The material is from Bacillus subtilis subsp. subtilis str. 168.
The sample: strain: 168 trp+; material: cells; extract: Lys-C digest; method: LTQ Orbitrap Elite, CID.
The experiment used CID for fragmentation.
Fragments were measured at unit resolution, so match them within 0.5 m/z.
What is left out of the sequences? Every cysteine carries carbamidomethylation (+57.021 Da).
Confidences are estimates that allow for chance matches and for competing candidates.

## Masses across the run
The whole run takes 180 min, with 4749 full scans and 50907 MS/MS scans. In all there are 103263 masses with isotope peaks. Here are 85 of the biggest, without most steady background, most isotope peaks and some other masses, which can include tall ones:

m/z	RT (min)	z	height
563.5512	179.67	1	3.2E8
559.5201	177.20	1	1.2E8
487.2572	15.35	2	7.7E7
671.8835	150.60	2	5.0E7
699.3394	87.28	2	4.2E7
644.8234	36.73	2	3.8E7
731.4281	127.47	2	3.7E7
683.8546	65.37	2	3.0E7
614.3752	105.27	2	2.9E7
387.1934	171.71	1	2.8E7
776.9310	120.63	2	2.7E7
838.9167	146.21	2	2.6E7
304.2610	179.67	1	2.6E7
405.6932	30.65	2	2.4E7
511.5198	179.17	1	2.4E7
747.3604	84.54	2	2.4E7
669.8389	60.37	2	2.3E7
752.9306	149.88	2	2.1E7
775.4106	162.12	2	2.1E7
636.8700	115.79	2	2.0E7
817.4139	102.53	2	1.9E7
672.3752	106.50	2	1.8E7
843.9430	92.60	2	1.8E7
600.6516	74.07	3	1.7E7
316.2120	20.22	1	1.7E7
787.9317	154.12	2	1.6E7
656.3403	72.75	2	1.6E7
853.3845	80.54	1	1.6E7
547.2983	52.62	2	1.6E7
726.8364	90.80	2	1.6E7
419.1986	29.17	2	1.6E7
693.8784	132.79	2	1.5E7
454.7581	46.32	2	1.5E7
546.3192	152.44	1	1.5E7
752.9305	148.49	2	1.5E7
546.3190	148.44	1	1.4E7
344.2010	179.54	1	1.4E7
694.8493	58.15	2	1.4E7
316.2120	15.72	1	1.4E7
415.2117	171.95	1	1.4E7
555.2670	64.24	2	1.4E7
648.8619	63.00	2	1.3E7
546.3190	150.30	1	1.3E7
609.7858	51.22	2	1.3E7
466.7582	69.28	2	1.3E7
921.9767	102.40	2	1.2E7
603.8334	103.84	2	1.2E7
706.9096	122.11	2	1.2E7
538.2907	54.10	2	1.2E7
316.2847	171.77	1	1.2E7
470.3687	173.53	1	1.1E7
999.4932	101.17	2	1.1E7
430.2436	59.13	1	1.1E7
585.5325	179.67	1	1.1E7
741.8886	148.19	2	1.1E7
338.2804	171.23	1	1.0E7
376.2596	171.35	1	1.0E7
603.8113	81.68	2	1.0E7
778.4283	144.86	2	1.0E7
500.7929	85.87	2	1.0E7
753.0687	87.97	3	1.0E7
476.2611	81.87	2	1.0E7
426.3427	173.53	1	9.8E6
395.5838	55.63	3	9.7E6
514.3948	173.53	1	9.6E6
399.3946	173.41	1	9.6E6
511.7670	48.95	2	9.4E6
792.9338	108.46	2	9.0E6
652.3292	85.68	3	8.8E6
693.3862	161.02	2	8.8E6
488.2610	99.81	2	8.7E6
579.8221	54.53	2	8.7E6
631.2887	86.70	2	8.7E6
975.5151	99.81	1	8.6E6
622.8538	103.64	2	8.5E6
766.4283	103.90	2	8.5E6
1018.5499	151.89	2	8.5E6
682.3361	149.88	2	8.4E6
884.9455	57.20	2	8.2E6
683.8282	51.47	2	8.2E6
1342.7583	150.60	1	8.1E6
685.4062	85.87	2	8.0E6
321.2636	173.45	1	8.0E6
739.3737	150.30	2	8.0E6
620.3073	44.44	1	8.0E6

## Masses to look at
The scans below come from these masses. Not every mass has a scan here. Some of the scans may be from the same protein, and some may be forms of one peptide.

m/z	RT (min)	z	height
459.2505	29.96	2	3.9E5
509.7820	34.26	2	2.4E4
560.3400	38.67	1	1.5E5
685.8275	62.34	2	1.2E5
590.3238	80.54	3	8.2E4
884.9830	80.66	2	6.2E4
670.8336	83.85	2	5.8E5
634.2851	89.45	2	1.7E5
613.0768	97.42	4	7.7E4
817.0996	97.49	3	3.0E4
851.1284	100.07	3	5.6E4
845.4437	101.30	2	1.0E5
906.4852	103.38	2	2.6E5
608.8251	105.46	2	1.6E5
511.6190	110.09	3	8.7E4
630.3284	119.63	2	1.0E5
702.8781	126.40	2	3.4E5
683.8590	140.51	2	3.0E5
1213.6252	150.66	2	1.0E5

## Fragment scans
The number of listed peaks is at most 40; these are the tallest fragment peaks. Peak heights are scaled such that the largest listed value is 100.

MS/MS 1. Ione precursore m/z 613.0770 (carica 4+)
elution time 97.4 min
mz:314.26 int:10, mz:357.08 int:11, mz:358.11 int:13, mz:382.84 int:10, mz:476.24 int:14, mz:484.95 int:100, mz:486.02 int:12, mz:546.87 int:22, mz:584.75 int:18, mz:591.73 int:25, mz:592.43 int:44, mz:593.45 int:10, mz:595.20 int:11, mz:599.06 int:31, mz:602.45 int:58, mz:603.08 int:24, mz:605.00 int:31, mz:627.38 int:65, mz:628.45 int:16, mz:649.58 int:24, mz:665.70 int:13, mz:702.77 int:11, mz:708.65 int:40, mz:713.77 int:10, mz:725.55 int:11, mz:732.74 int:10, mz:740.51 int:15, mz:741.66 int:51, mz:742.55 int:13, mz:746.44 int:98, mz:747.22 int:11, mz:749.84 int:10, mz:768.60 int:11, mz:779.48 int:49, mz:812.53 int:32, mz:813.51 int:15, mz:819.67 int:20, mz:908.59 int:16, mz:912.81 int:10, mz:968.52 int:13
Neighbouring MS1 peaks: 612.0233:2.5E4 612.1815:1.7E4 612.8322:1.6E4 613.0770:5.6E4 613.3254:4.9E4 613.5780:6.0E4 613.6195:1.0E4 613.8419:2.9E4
Top hit: [Carbamyl]-AVIERISPDKDVDGFHPLNVGK (0.80) / another sequence or form (0.20)
Annotated peaks: 314.26 [y6++], 382.84 [y7++], 484.95 [y9++], 546.87 [y15+++], 591.73 [y11++], 627.38 [y6], 628.45 [y6 iso1], 649.58 [y12++], 665.70 [y18+++], 708.65 [y19+++], 713.77 [y13++], 725.55 [b6], 741.66 [b13++], 746.44 [y7-H2O or y20+++], 768.60 [b21+++], 779.48 [y21+++], 812.53 [b7], 813.51 [b7 iso1], 819.67 [y15++], 968.52 [y9]

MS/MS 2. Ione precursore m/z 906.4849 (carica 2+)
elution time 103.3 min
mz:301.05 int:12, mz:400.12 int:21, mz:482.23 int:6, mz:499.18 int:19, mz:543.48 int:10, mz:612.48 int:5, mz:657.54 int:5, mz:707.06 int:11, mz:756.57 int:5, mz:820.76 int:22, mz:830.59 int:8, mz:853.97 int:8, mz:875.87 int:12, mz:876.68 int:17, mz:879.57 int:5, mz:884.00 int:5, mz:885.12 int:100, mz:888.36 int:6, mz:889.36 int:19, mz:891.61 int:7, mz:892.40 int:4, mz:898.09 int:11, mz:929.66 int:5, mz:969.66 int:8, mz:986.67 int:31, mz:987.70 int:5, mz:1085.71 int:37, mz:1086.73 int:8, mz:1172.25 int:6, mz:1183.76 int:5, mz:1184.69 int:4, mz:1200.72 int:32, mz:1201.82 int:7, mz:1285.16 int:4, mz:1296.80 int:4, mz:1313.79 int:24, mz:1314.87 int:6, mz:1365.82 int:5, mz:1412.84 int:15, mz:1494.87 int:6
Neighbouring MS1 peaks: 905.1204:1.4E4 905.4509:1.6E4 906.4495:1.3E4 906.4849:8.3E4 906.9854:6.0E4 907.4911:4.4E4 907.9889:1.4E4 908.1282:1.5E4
Top hit: [Carbamyl]-EGAVVIDVGVNRLENGK (0.90)
Annotated peaks: 301.05 [b3], 400.12 [b4], 499.18 [b5], 543.48 [y10++], 612.48 [b6], 657.54 [y12++], 707.06 [y13++], 756.57 [y14++], 820.76 [y16++], 830.59 [y7], 929.66 [y8], 969.66 [y9-NH3], 986.67 [y9], 987.70 [y9 iso1], 1085.71 [y10], 1086.73 [y10 iso1], 1183.76 [y11-NH3], 1184.69 [y11-NH3 iso1], 1200.72 [y11], 1201.82 [y11 iso1], 1296.80 [y12-NH3], 1313.79 [y12], 1314.87 [y12 iso1], 1365.82 [b13], 1412.84 [y13]

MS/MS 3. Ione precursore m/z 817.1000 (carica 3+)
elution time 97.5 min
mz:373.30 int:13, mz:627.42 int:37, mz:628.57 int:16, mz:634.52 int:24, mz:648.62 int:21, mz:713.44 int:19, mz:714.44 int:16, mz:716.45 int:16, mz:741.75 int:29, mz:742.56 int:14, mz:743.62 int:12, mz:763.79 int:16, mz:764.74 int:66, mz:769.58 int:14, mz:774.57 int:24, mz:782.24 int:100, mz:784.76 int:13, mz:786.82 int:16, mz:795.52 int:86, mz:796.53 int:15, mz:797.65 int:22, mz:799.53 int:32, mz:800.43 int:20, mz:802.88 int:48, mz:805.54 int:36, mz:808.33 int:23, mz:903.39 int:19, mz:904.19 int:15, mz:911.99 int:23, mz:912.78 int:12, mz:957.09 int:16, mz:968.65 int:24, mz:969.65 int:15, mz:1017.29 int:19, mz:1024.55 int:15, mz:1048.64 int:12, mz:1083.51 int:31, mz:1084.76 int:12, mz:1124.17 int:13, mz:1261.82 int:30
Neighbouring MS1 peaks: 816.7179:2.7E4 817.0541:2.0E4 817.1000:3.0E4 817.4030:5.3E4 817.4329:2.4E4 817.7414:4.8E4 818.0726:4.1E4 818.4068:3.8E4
Top hit: [Carbamyl]-AVIERISPDKDVDGFHPLNVGK (0.25) / another sequence or form (0.75)
Annotated peaks: 627.42 [y6], 628.57 [y6 iso1], 634.52 [b11++], 713.44 [y13++], 741.75 [b13++], 764.74 [y7], 795.52 [b7-NH3], 796.53 [b7-NH3 iso1], 911.99 [b16++], 968.65 [y9], 969.65 [y9 iso1], 1017.29 [b18++], 1024.55 [b9], 1083.51 [y10]

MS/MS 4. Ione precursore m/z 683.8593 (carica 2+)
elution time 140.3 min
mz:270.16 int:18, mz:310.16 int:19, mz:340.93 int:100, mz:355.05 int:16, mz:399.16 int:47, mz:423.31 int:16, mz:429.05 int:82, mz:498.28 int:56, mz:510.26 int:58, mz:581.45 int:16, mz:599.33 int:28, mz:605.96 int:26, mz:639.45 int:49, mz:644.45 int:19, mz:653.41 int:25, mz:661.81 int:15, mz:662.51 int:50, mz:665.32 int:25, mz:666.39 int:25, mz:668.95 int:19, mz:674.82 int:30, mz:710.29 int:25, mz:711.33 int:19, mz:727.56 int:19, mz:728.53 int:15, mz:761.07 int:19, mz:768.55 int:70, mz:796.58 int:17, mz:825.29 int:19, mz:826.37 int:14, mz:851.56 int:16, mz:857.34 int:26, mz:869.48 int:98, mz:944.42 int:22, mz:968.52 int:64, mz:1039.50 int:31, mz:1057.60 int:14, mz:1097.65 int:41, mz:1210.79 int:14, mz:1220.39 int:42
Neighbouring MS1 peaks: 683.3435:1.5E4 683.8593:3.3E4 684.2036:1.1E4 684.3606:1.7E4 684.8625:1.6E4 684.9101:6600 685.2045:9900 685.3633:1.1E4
Top hit: [Carbamyl]-LLEVTEESLYK (0.90)
Annotated peaks: 270.16 [b2], 310.16 [y2], 399.16 [b3], 423.31 [y3], 498.28 [b4], 510.26 [y4], 581.45 [b5-H2O], 599.33 [b5], 605.96 [y10++], 639.45 [y5], 674.82 [parent-H2O++], 710.29 [b6-H2O], 768.55 [y6], 857.34 [b7], 869.48 [y7], 944.42 [b8], 968.52 [y8], 1039.50 [b9-H2O], 1057.60 [b9], 1097.65 [y9], 1210.79 [y10], 1220.39 [b10]

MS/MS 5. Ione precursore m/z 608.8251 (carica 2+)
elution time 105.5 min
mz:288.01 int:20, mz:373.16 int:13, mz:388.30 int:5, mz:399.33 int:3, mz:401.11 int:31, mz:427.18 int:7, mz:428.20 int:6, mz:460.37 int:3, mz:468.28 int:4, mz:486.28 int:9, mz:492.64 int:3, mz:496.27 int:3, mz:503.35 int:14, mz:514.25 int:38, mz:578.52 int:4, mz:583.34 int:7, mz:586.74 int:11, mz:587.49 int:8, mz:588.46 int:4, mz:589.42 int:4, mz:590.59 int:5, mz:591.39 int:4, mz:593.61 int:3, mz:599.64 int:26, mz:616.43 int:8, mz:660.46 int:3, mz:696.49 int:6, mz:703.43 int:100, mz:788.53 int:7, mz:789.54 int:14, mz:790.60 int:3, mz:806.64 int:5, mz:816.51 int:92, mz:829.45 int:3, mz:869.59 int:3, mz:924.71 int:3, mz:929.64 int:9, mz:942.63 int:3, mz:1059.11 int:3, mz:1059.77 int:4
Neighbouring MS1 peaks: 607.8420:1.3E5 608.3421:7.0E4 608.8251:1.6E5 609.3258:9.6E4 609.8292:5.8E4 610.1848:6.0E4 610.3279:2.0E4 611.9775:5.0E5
Top hit: DGDIISIDIGAK (0.99)
Annotated peaks: 288.01 [b3], 373.16 [a4], 388.30 [y4], 401.11 [b4], 486.28 [a5 or y5-NH3], 496.27 [b5-H2O], 503.35 [y5], 514.25 [b5], 583.34 [b6-H2O], 599.64 [parent-H2O++], 616.43 [y6], 696.49 [b7-H2O], 703.43 [y7], 816.51 [y8], 829.45 [b8], 929.64 [y9], 942.63 [b9]

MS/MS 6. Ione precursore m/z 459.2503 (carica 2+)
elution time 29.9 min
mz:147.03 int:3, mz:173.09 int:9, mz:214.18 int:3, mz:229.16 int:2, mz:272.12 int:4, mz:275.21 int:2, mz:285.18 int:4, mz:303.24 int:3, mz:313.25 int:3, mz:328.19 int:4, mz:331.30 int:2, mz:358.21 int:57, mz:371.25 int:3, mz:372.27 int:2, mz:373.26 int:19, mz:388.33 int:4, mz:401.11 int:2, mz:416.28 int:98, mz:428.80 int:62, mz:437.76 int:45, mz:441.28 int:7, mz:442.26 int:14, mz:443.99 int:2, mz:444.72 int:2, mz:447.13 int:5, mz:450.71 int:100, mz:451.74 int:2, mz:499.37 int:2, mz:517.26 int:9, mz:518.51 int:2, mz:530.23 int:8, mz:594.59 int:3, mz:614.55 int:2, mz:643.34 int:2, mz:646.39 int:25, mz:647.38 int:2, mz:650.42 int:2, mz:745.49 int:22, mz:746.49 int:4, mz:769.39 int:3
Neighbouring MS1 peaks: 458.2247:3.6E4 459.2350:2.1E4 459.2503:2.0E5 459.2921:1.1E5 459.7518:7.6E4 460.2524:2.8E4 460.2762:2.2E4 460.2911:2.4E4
Top hit: [Carbamyl]-EVEELKK (0.90)
Annotated peaks: 147.03 [y1], 173.09 [b1], 272.12 [b2], 275.21 [y2], 371.25 [y3-NH3], 373.26 [a3 or y6++], 388.33 [y3], 401.11 [b3], 450.71 [parent-H2O++], 499.37 [y4-H2O], 517.26 [y4], 530.23 [b4], 643.34 [b5], 646.39 [y5], 647.38 [y5 iso1], 745.49 [y6], 746.49 [y6 iso1]

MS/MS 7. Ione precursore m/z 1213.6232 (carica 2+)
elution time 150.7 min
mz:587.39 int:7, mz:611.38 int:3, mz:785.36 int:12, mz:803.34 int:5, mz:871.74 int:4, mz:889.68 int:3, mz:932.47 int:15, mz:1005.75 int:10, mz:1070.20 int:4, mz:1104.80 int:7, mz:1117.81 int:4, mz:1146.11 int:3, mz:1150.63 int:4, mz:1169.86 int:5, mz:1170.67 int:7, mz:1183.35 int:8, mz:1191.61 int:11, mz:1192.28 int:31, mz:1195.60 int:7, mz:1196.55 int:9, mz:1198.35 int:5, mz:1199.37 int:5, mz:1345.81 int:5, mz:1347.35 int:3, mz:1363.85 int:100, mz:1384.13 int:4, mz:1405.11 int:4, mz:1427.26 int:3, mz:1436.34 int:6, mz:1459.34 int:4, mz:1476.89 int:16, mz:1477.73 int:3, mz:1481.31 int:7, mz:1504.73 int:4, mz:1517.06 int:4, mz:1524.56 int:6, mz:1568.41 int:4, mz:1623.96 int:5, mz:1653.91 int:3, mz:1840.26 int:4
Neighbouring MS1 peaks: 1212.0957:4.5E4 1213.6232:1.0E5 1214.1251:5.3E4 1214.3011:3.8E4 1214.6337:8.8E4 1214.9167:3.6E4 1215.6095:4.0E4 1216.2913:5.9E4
Top hit: [Carbamyl]-MLLGEDTFLPCTPHGIVELLK (0.35) / another sequence or form (0.65)
Annotated peaks: 587.39 [b5], 785.36 [b7-H2O], 803.34 [b7], 932.47 [b8-H2O], 1005.75 [y9], 1070.20 [y19++], 1117.81 [y20-H2O++], 1345.81 [y12-H2O], 1363.85 [y12], 1476.89 [y13], 1477.73 [y13 iso1], 1623.96 [y14]

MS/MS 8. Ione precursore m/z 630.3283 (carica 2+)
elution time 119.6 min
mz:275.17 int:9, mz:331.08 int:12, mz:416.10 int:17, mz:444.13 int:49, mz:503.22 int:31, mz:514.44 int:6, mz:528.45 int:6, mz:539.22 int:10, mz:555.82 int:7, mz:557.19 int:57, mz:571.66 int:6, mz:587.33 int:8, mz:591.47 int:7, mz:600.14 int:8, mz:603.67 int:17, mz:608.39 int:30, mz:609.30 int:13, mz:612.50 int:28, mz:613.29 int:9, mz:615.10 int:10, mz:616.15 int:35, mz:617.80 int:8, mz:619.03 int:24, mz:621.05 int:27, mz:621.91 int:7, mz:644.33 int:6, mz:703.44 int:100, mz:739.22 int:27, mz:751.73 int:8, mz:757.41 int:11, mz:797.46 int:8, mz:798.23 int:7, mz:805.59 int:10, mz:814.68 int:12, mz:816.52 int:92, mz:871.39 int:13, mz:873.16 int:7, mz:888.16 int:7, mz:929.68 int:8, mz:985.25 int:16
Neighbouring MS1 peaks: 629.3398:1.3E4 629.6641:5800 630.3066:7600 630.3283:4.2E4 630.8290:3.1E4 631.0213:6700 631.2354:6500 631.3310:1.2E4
Against scan 5, this peptide measures about 43.01 Da heavier. Recurring here: that scan's y5, y6, y7, y8 and y9. Shifted by that mass: that scan's b3 to 331.08, b4 to 444.13, b5 to 557.19, b9 to 985.25.
Top hit: [Carbamyl]-DGDIISIDIGAK (0.85) / another sequence or form (0.15)
Annotated peaks: 275.17 [y3], 331.08 [b3], 416.10 [a4], 444.13 [b4], 503.22 [y5], 539.22 [b5-H2O], 557.19 [b5], 616.15 [y6], 644.33 [b6], 703.44 [y7], 739.22 [b7-H2O], 757.41 [b7], 816.52 [y8], 929.68 [y9], 985.25 [b9]

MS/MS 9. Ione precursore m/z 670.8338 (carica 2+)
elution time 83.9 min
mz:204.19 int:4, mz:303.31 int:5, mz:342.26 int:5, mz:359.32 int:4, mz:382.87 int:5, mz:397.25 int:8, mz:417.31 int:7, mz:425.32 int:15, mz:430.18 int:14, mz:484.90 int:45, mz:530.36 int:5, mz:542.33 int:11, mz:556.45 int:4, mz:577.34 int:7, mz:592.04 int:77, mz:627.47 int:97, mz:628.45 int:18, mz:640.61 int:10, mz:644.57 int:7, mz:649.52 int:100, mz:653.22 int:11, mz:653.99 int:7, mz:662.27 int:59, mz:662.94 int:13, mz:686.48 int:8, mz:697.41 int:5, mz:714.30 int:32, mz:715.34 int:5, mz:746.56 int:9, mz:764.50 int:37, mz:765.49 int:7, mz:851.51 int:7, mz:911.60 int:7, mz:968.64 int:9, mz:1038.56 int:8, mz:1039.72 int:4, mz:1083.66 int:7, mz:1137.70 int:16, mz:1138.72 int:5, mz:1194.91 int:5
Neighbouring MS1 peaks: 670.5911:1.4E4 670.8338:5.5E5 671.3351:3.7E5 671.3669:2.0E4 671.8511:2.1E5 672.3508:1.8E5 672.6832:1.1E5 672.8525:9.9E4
Top hit: [Carbamyl]-DVDGFHPLNVGK (0.90)
Annotated peaks: 204.19 [y2], 303.31 [y3], 382.87 [y7++], 397.25 [b7-H2O++], 417.31 [y4], 430.18 [b4], 484.90 [y9++], 530.36 [y5], 542.33 [y10++], 577.34 [b5], 592.04 [y11++], 627.47 [y6], 628.45 [y6 iso1], 662.27 [parent-H2O++], 686.48 [a6], 714.30 [b6], 715.34 [b6 iso1], 746.56 [y7-H2O], 764.50 [y7], 765.49 [y7 iso1], 911.60 [y8], 968.64 [y9], 1038.56 [b9], 1039.72 [b9 iso1], 1083.66 [y10], 1137.70 [b10], 1138.72 [b10 iso1]

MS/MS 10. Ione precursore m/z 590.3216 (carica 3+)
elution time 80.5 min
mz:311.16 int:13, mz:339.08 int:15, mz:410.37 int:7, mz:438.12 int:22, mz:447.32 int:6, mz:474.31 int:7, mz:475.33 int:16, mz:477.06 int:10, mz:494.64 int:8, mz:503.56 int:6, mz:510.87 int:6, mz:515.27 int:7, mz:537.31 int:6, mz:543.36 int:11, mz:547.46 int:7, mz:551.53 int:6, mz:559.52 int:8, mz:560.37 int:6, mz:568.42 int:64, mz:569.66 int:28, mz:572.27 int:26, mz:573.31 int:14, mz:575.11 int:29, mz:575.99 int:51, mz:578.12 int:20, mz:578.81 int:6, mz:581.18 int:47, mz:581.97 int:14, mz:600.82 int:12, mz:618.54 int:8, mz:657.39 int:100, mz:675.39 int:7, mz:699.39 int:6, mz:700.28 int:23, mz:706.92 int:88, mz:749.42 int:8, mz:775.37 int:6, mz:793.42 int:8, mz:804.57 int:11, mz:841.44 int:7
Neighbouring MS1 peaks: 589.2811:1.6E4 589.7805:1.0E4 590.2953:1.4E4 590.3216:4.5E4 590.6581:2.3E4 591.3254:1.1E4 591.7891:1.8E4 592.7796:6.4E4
Top hit: EGAVVIDVGVNRLENGK (0.90)
Annotated peaks: 339.08 [b4-H2O], 438.12 [b5-H2O], 447.32 [y4], 543.36 [y10++ or y5-NH3], 600.82 [y11++], 657.39 [y12++], 699.39 [y6-NH3], 706.92 [y13++]

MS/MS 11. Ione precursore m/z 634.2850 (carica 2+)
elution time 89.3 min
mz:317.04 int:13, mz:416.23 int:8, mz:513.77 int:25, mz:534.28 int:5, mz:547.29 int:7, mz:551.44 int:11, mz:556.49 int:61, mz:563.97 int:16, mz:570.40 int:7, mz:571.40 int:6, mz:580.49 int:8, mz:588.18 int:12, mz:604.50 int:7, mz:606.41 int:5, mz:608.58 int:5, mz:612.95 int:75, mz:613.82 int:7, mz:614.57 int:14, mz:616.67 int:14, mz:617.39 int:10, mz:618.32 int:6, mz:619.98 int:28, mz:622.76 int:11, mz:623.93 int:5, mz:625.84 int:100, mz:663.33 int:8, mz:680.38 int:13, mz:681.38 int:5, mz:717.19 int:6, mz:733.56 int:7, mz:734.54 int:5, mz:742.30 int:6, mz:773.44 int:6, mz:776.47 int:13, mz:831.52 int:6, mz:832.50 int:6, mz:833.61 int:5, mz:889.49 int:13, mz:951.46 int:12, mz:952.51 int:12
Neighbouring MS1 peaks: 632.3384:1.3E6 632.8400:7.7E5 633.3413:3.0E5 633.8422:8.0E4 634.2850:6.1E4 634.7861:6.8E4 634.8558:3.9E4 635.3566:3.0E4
Top hit: [Carbamyl]-LCGDVEFEGAK (0.40) / another sequence or form (0.60)
Annotated peaks: 317.04 [b2], 534.28 [y5-NH3], 551.44 [y5], 556.49 [y10++], 570.40 [b5-H2O], 588.18 [b5], 663.33 [y6-NH3], 680.38 [y6], 681.38 [y6 iso1], 717.19 [b6], 951.46 [y9]

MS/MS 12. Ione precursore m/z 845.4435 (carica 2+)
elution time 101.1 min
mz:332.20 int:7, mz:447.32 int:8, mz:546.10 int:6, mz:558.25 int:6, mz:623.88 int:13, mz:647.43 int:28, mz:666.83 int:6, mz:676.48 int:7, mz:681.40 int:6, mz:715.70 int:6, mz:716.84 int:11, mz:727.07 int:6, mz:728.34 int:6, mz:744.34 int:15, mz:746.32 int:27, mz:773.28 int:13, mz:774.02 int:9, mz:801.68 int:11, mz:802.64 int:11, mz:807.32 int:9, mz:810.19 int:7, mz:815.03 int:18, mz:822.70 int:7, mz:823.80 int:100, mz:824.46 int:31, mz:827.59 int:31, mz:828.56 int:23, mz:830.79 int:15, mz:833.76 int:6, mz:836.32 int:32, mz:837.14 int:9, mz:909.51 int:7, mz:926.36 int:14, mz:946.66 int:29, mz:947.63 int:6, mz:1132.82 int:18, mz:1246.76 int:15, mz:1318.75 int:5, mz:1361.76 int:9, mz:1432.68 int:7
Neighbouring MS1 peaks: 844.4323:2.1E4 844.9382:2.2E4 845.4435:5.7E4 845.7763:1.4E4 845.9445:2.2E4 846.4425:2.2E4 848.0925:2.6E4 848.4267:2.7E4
Top hit: [Carbamyl]-TLADNWTVVTVDGKK (0.85) / another sequence or form (0.15)
Annotated peaks: 332.20 [y3], 447.32 [y4], 558.25 [b5], 623.88 [y11++], 647.43 [y6], 681.40 [y12++], 716.84 [y13++], 728.34 [y7-H2O], 744.34 [b6], 746.32 [y7], 836.32 [parent-H2O++], 926.36 [b8-H2O], 946.66 [y9], 947.63 [y9 iso1], 1132.82 [y10], 1246.76 [y11], 1361.76 [y12], 1432.68 [y13]

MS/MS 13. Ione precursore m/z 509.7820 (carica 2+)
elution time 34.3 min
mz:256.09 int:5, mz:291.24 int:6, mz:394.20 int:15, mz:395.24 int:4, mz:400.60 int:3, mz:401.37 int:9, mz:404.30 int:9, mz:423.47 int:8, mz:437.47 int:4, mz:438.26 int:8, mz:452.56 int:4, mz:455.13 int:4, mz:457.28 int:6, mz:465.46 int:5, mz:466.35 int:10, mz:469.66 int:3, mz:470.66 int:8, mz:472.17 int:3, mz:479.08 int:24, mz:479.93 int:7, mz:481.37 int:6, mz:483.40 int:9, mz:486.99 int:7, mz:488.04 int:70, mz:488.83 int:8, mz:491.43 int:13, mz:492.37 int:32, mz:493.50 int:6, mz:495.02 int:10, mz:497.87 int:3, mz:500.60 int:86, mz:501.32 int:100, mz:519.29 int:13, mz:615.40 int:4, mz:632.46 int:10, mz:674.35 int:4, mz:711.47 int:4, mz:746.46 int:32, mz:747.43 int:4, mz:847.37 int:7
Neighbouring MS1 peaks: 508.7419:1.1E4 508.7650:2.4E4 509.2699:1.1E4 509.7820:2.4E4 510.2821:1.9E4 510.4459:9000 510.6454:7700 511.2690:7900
Top hit: [Carbamyl]-KTNIDLSGK (0.60) / K[Carbamyl]TNIDLSGK (0.30)
Same sequence; the site is what is uncertain.
Annotated peaks, assuming the first: 256.09 [b2-NH3], 291.24 [y3], 404.30 [y4], 483.40 [b4-NH3], 500.60 [parent-H2O++], 519.29 [y5], 632.46 [y6], 711.47 [b6-NH3], 746.46 [y7], 747.43 [y7 iso1]

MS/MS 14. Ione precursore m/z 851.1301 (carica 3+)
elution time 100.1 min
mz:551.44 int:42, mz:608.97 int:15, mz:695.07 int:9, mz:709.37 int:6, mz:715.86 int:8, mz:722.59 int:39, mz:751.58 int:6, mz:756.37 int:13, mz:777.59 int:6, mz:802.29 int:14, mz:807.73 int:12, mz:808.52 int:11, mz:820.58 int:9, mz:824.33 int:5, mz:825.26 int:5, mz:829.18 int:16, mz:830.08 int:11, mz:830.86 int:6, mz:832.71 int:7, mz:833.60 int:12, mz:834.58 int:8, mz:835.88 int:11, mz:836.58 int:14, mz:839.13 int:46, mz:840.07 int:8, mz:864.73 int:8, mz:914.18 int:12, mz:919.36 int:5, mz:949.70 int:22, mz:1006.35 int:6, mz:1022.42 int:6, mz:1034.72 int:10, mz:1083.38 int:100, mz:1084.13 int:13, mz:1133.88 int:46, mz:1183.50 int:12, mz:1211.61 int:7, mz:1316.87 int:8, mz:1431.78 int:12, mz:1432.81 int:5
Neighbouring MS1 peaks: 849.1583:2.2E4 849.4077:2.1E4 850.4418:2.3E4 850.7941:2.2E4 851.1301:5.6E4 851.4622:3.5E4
Top hit: QGVTPGLAVILIGDDPASHSYVRGK with an M+1 precursor (0.99)
Annotated peaks: 551.44 [y10++], 608.97 [y11++], 695.07 [y13++], 709.37 [y6], 722.59 [y21+++], 751.58 [y14++], 756.37 [y22+++], 802.29 [b24+++ or y24-H2O+++], 807.73 [y15++], 864.73 [y16++], 914.18 [y17++], 949.70 [y18++], 1006.35 [y19++], 1034.72 [y20++], 1083.38 [y21++], 1133.88 [y22++], 1183.50 [y23++], 1211.61 [y24++], 1316.87 [b14-H2O], 1431.78 [b15-H2O]

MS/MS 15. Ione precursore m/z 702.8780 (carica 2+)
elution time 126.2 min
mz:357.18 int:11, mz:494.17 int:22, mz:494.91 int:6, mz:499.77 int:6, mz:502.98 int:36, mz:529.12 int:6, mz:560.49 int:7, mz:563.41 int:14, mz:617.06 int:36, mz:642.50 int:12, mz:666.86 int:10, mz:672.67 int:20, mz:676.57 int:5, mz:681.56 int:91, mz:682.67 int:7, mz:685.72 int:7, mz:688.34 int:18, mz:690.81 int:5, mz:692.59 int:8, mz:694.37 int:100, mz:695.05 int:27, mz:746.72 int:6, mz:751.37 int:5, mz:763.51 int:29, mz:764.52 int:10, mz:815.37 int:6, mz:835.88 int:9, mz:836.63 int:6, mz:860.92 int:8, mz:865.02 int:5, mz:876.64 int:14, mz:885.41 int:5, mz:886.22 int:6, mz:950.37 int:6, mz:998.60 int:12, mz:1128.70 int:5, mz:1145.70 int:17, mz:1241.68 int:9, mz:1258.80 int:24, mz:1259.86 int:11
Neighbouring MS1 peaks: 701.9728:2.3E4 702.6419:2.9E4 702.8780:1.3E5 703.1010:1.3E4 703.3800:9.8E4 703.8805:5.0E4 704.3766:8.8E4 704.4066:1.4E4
Top hit: [Carbamyl]-ELDQIAERFIK (0.90)
Annotated peaks: 502.98 [y8++], 560.49 [y9++], 563.41 [y4], 617.06 [y10++], 642.50 [b5], 692.59 [y5], 694.37 [parent-H2O++], 763.51 [y6], 764.52 [y6 iso1], 876.64 [y7], 998.60 [b8], 1128.70 [b9-NH3], 1145.70 [b9], 1241.68 [b10-NH3], 1258.80 [b10], 1259.86 [b10 iso1]

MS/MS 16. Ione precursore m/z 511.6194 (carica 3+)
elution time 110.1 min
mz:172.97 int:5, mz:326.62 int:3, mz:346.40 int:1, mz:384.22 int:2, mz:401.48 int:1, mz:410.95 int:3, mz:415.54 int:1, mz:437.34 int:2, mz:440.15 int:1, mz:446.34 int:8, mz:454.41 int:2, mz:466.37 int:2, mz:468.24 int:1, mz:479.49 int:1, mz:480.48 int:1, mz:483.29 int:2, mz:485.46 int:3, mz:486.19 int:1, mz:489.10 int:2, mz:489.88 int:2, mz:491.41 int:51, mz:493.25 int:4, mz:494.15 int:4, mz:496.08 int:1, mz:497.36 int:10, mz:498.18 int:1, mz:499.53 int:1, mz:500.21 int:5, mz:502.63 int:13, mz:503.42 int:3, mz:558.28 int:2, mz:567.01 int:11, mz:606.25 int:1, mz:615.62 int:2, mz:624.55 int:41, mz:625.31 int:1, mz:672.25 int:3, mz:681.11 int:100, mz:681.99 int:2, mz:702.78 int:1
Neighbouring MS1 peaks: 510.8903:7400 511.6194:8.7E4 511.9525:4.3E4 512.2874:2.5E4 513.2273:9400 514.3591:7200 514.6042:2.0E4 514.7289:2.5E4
Compared with scan 15, the neutral mass is about 128.09 Da heavier. Moved by the same mass, divided by the ion's charge: scan 15's y8++ to 567.01 (y9++ here), y9++ to 624.55 (y10++ here), y10++ to 681.11 (y11++ here).
Top hit: [Carbamyl]-ELDQIAERFIKK (0.85) / another sequence or form (0.15)
Annotated peaks: 172.97 [b1], 446.34 [y7++], 502.63 [y8++], 567.01 [y9++], 624.55 [y10++], 681.11 [y11++]

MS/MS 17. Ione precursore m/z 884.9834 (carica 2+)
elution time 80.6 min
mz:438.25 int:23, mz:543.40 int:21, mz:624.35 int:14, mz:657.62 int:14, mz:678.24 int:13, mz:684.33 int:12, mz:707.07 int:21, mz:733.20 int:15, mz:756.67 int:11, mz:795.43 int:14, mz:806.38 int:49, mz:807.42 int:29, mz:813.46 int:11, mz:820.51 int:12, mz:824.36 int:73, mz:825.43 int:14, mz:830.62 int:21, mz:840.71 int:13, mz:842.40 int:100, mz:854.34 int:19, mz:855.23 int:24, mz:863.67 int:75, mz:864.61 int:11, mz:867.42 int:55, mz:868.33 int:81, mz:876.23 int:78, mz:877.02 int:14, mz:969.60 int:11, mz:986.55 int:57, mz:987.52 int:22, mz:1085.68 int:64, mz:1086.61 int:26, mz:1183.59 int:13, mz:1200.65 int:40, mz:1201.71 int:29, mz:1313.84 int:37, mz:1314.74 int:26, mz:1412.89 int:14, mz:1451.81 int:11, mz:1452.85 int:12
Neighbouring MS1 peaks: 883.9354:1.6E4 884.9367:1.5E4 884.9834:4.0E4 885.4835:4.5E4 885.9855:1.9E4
Against scan 2, this peptide measures about 43.00 Da lighter. The peaks in common include scan 2's y10, y11, y12, y12++, y13, y13++, y14++ and y16++.
Top hit: EGAVVIDVGVNRLENGK (0.99)
Annotated peaks: 438.25 [b5-H2O], 543.40 [y5-NH3 or y10++], 657.62 [y12++], 684.33 [b7], 707.07 [y13++], 756.67 [y14++], 813.46 [y7-NH3], 820.51 [y16++], 830.62 [y7], 840.71 [b9], 876.23 [parent-H2O++], 969.60 [y9-NH3], 986.55 [y9], 987.52 [y9 iso1], 1085.68 [y10], 1086.61 [y10 iso1], 1183.59 [y11-NH3], 1200.65 [y11], 1201.71 [y11 iso1], 1313.84 [y12], 1314.74 [y12 iso1], 1412.89 [y13], 1451.81 [b14], 1452.85 [b14 iso1]

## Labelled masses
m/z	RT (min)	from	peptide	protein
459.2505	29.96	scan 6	[Carbamyl]-EVEELKK	folD
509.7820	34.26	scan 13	[Carbamyl]-KTNIDLSGK (site uncertain)	folD
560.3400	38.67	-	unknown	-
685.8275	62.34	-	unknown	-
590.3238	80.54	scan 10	EGAVVIDVGVNRLENGK	folD
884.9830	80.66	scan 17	EGAVVIDVGVNRLENGK	folD
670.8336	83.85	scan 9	[Carbamyl]-DVDGFHPLNVGK	folD
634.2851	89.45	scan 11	[Carbamyl]-LCGDVEFEGAK (only a guess)	folD, if the peptide is right
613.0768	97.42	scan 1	[Carbamyl]-AVIERISPDKDVDGFHPLNVGK (uncertain)	folD, if the peptide is right
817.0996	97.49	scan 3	[Carbamyl]-AVIERISPDKDVDGFHPLNVGK (only a guess)	folD, if the peptide is right
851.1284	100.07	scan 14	QGVTPGLAVILIGDDPASHSYVRGK with an M+1 precursor	folD
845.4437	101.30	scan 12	[Carbamyl]-TLADNWTVVTVDGKK	map
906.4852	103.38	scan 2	[Carbamyl]-EGAVVIDVGVNRLENGK	folD
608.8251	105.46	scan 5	DGDIISIDIGAK	map
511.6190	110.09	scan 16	[Carbamyl]-ELDQIAERFIKK	map
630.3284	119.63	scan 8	[Carbamyl]-DGDIISIDIGAK	map
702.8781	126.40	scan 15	[Carbamyl]-ELDQIAERFIK	map
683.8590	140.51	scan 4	[Carbamyl]-LLEVTEESLYK	map
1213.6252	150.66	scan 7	[Carbamyl]-MLLGEDTFLPCTPHGIVELLK (only a guess)	folD, if the peptide is right

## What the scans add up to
- Scans 2, 6, 9, 10, 13, 14 and 17: 5 peptides of Bifunctional protein FolD (folD, P54382). These scans cover residues 22-53, 118-129, 151-159 and 222-238 of its 283 residues. Scans 1, 3, 7 and 11 may belong here too.
- Scans 4, 5, 8, 12, 15 and 16: 5 peptides of Methionine aminopeptidase 1 (map, P19994). These scans cover residues 39-50, 87-98, 122-132 and 213-227 of its 248 residues.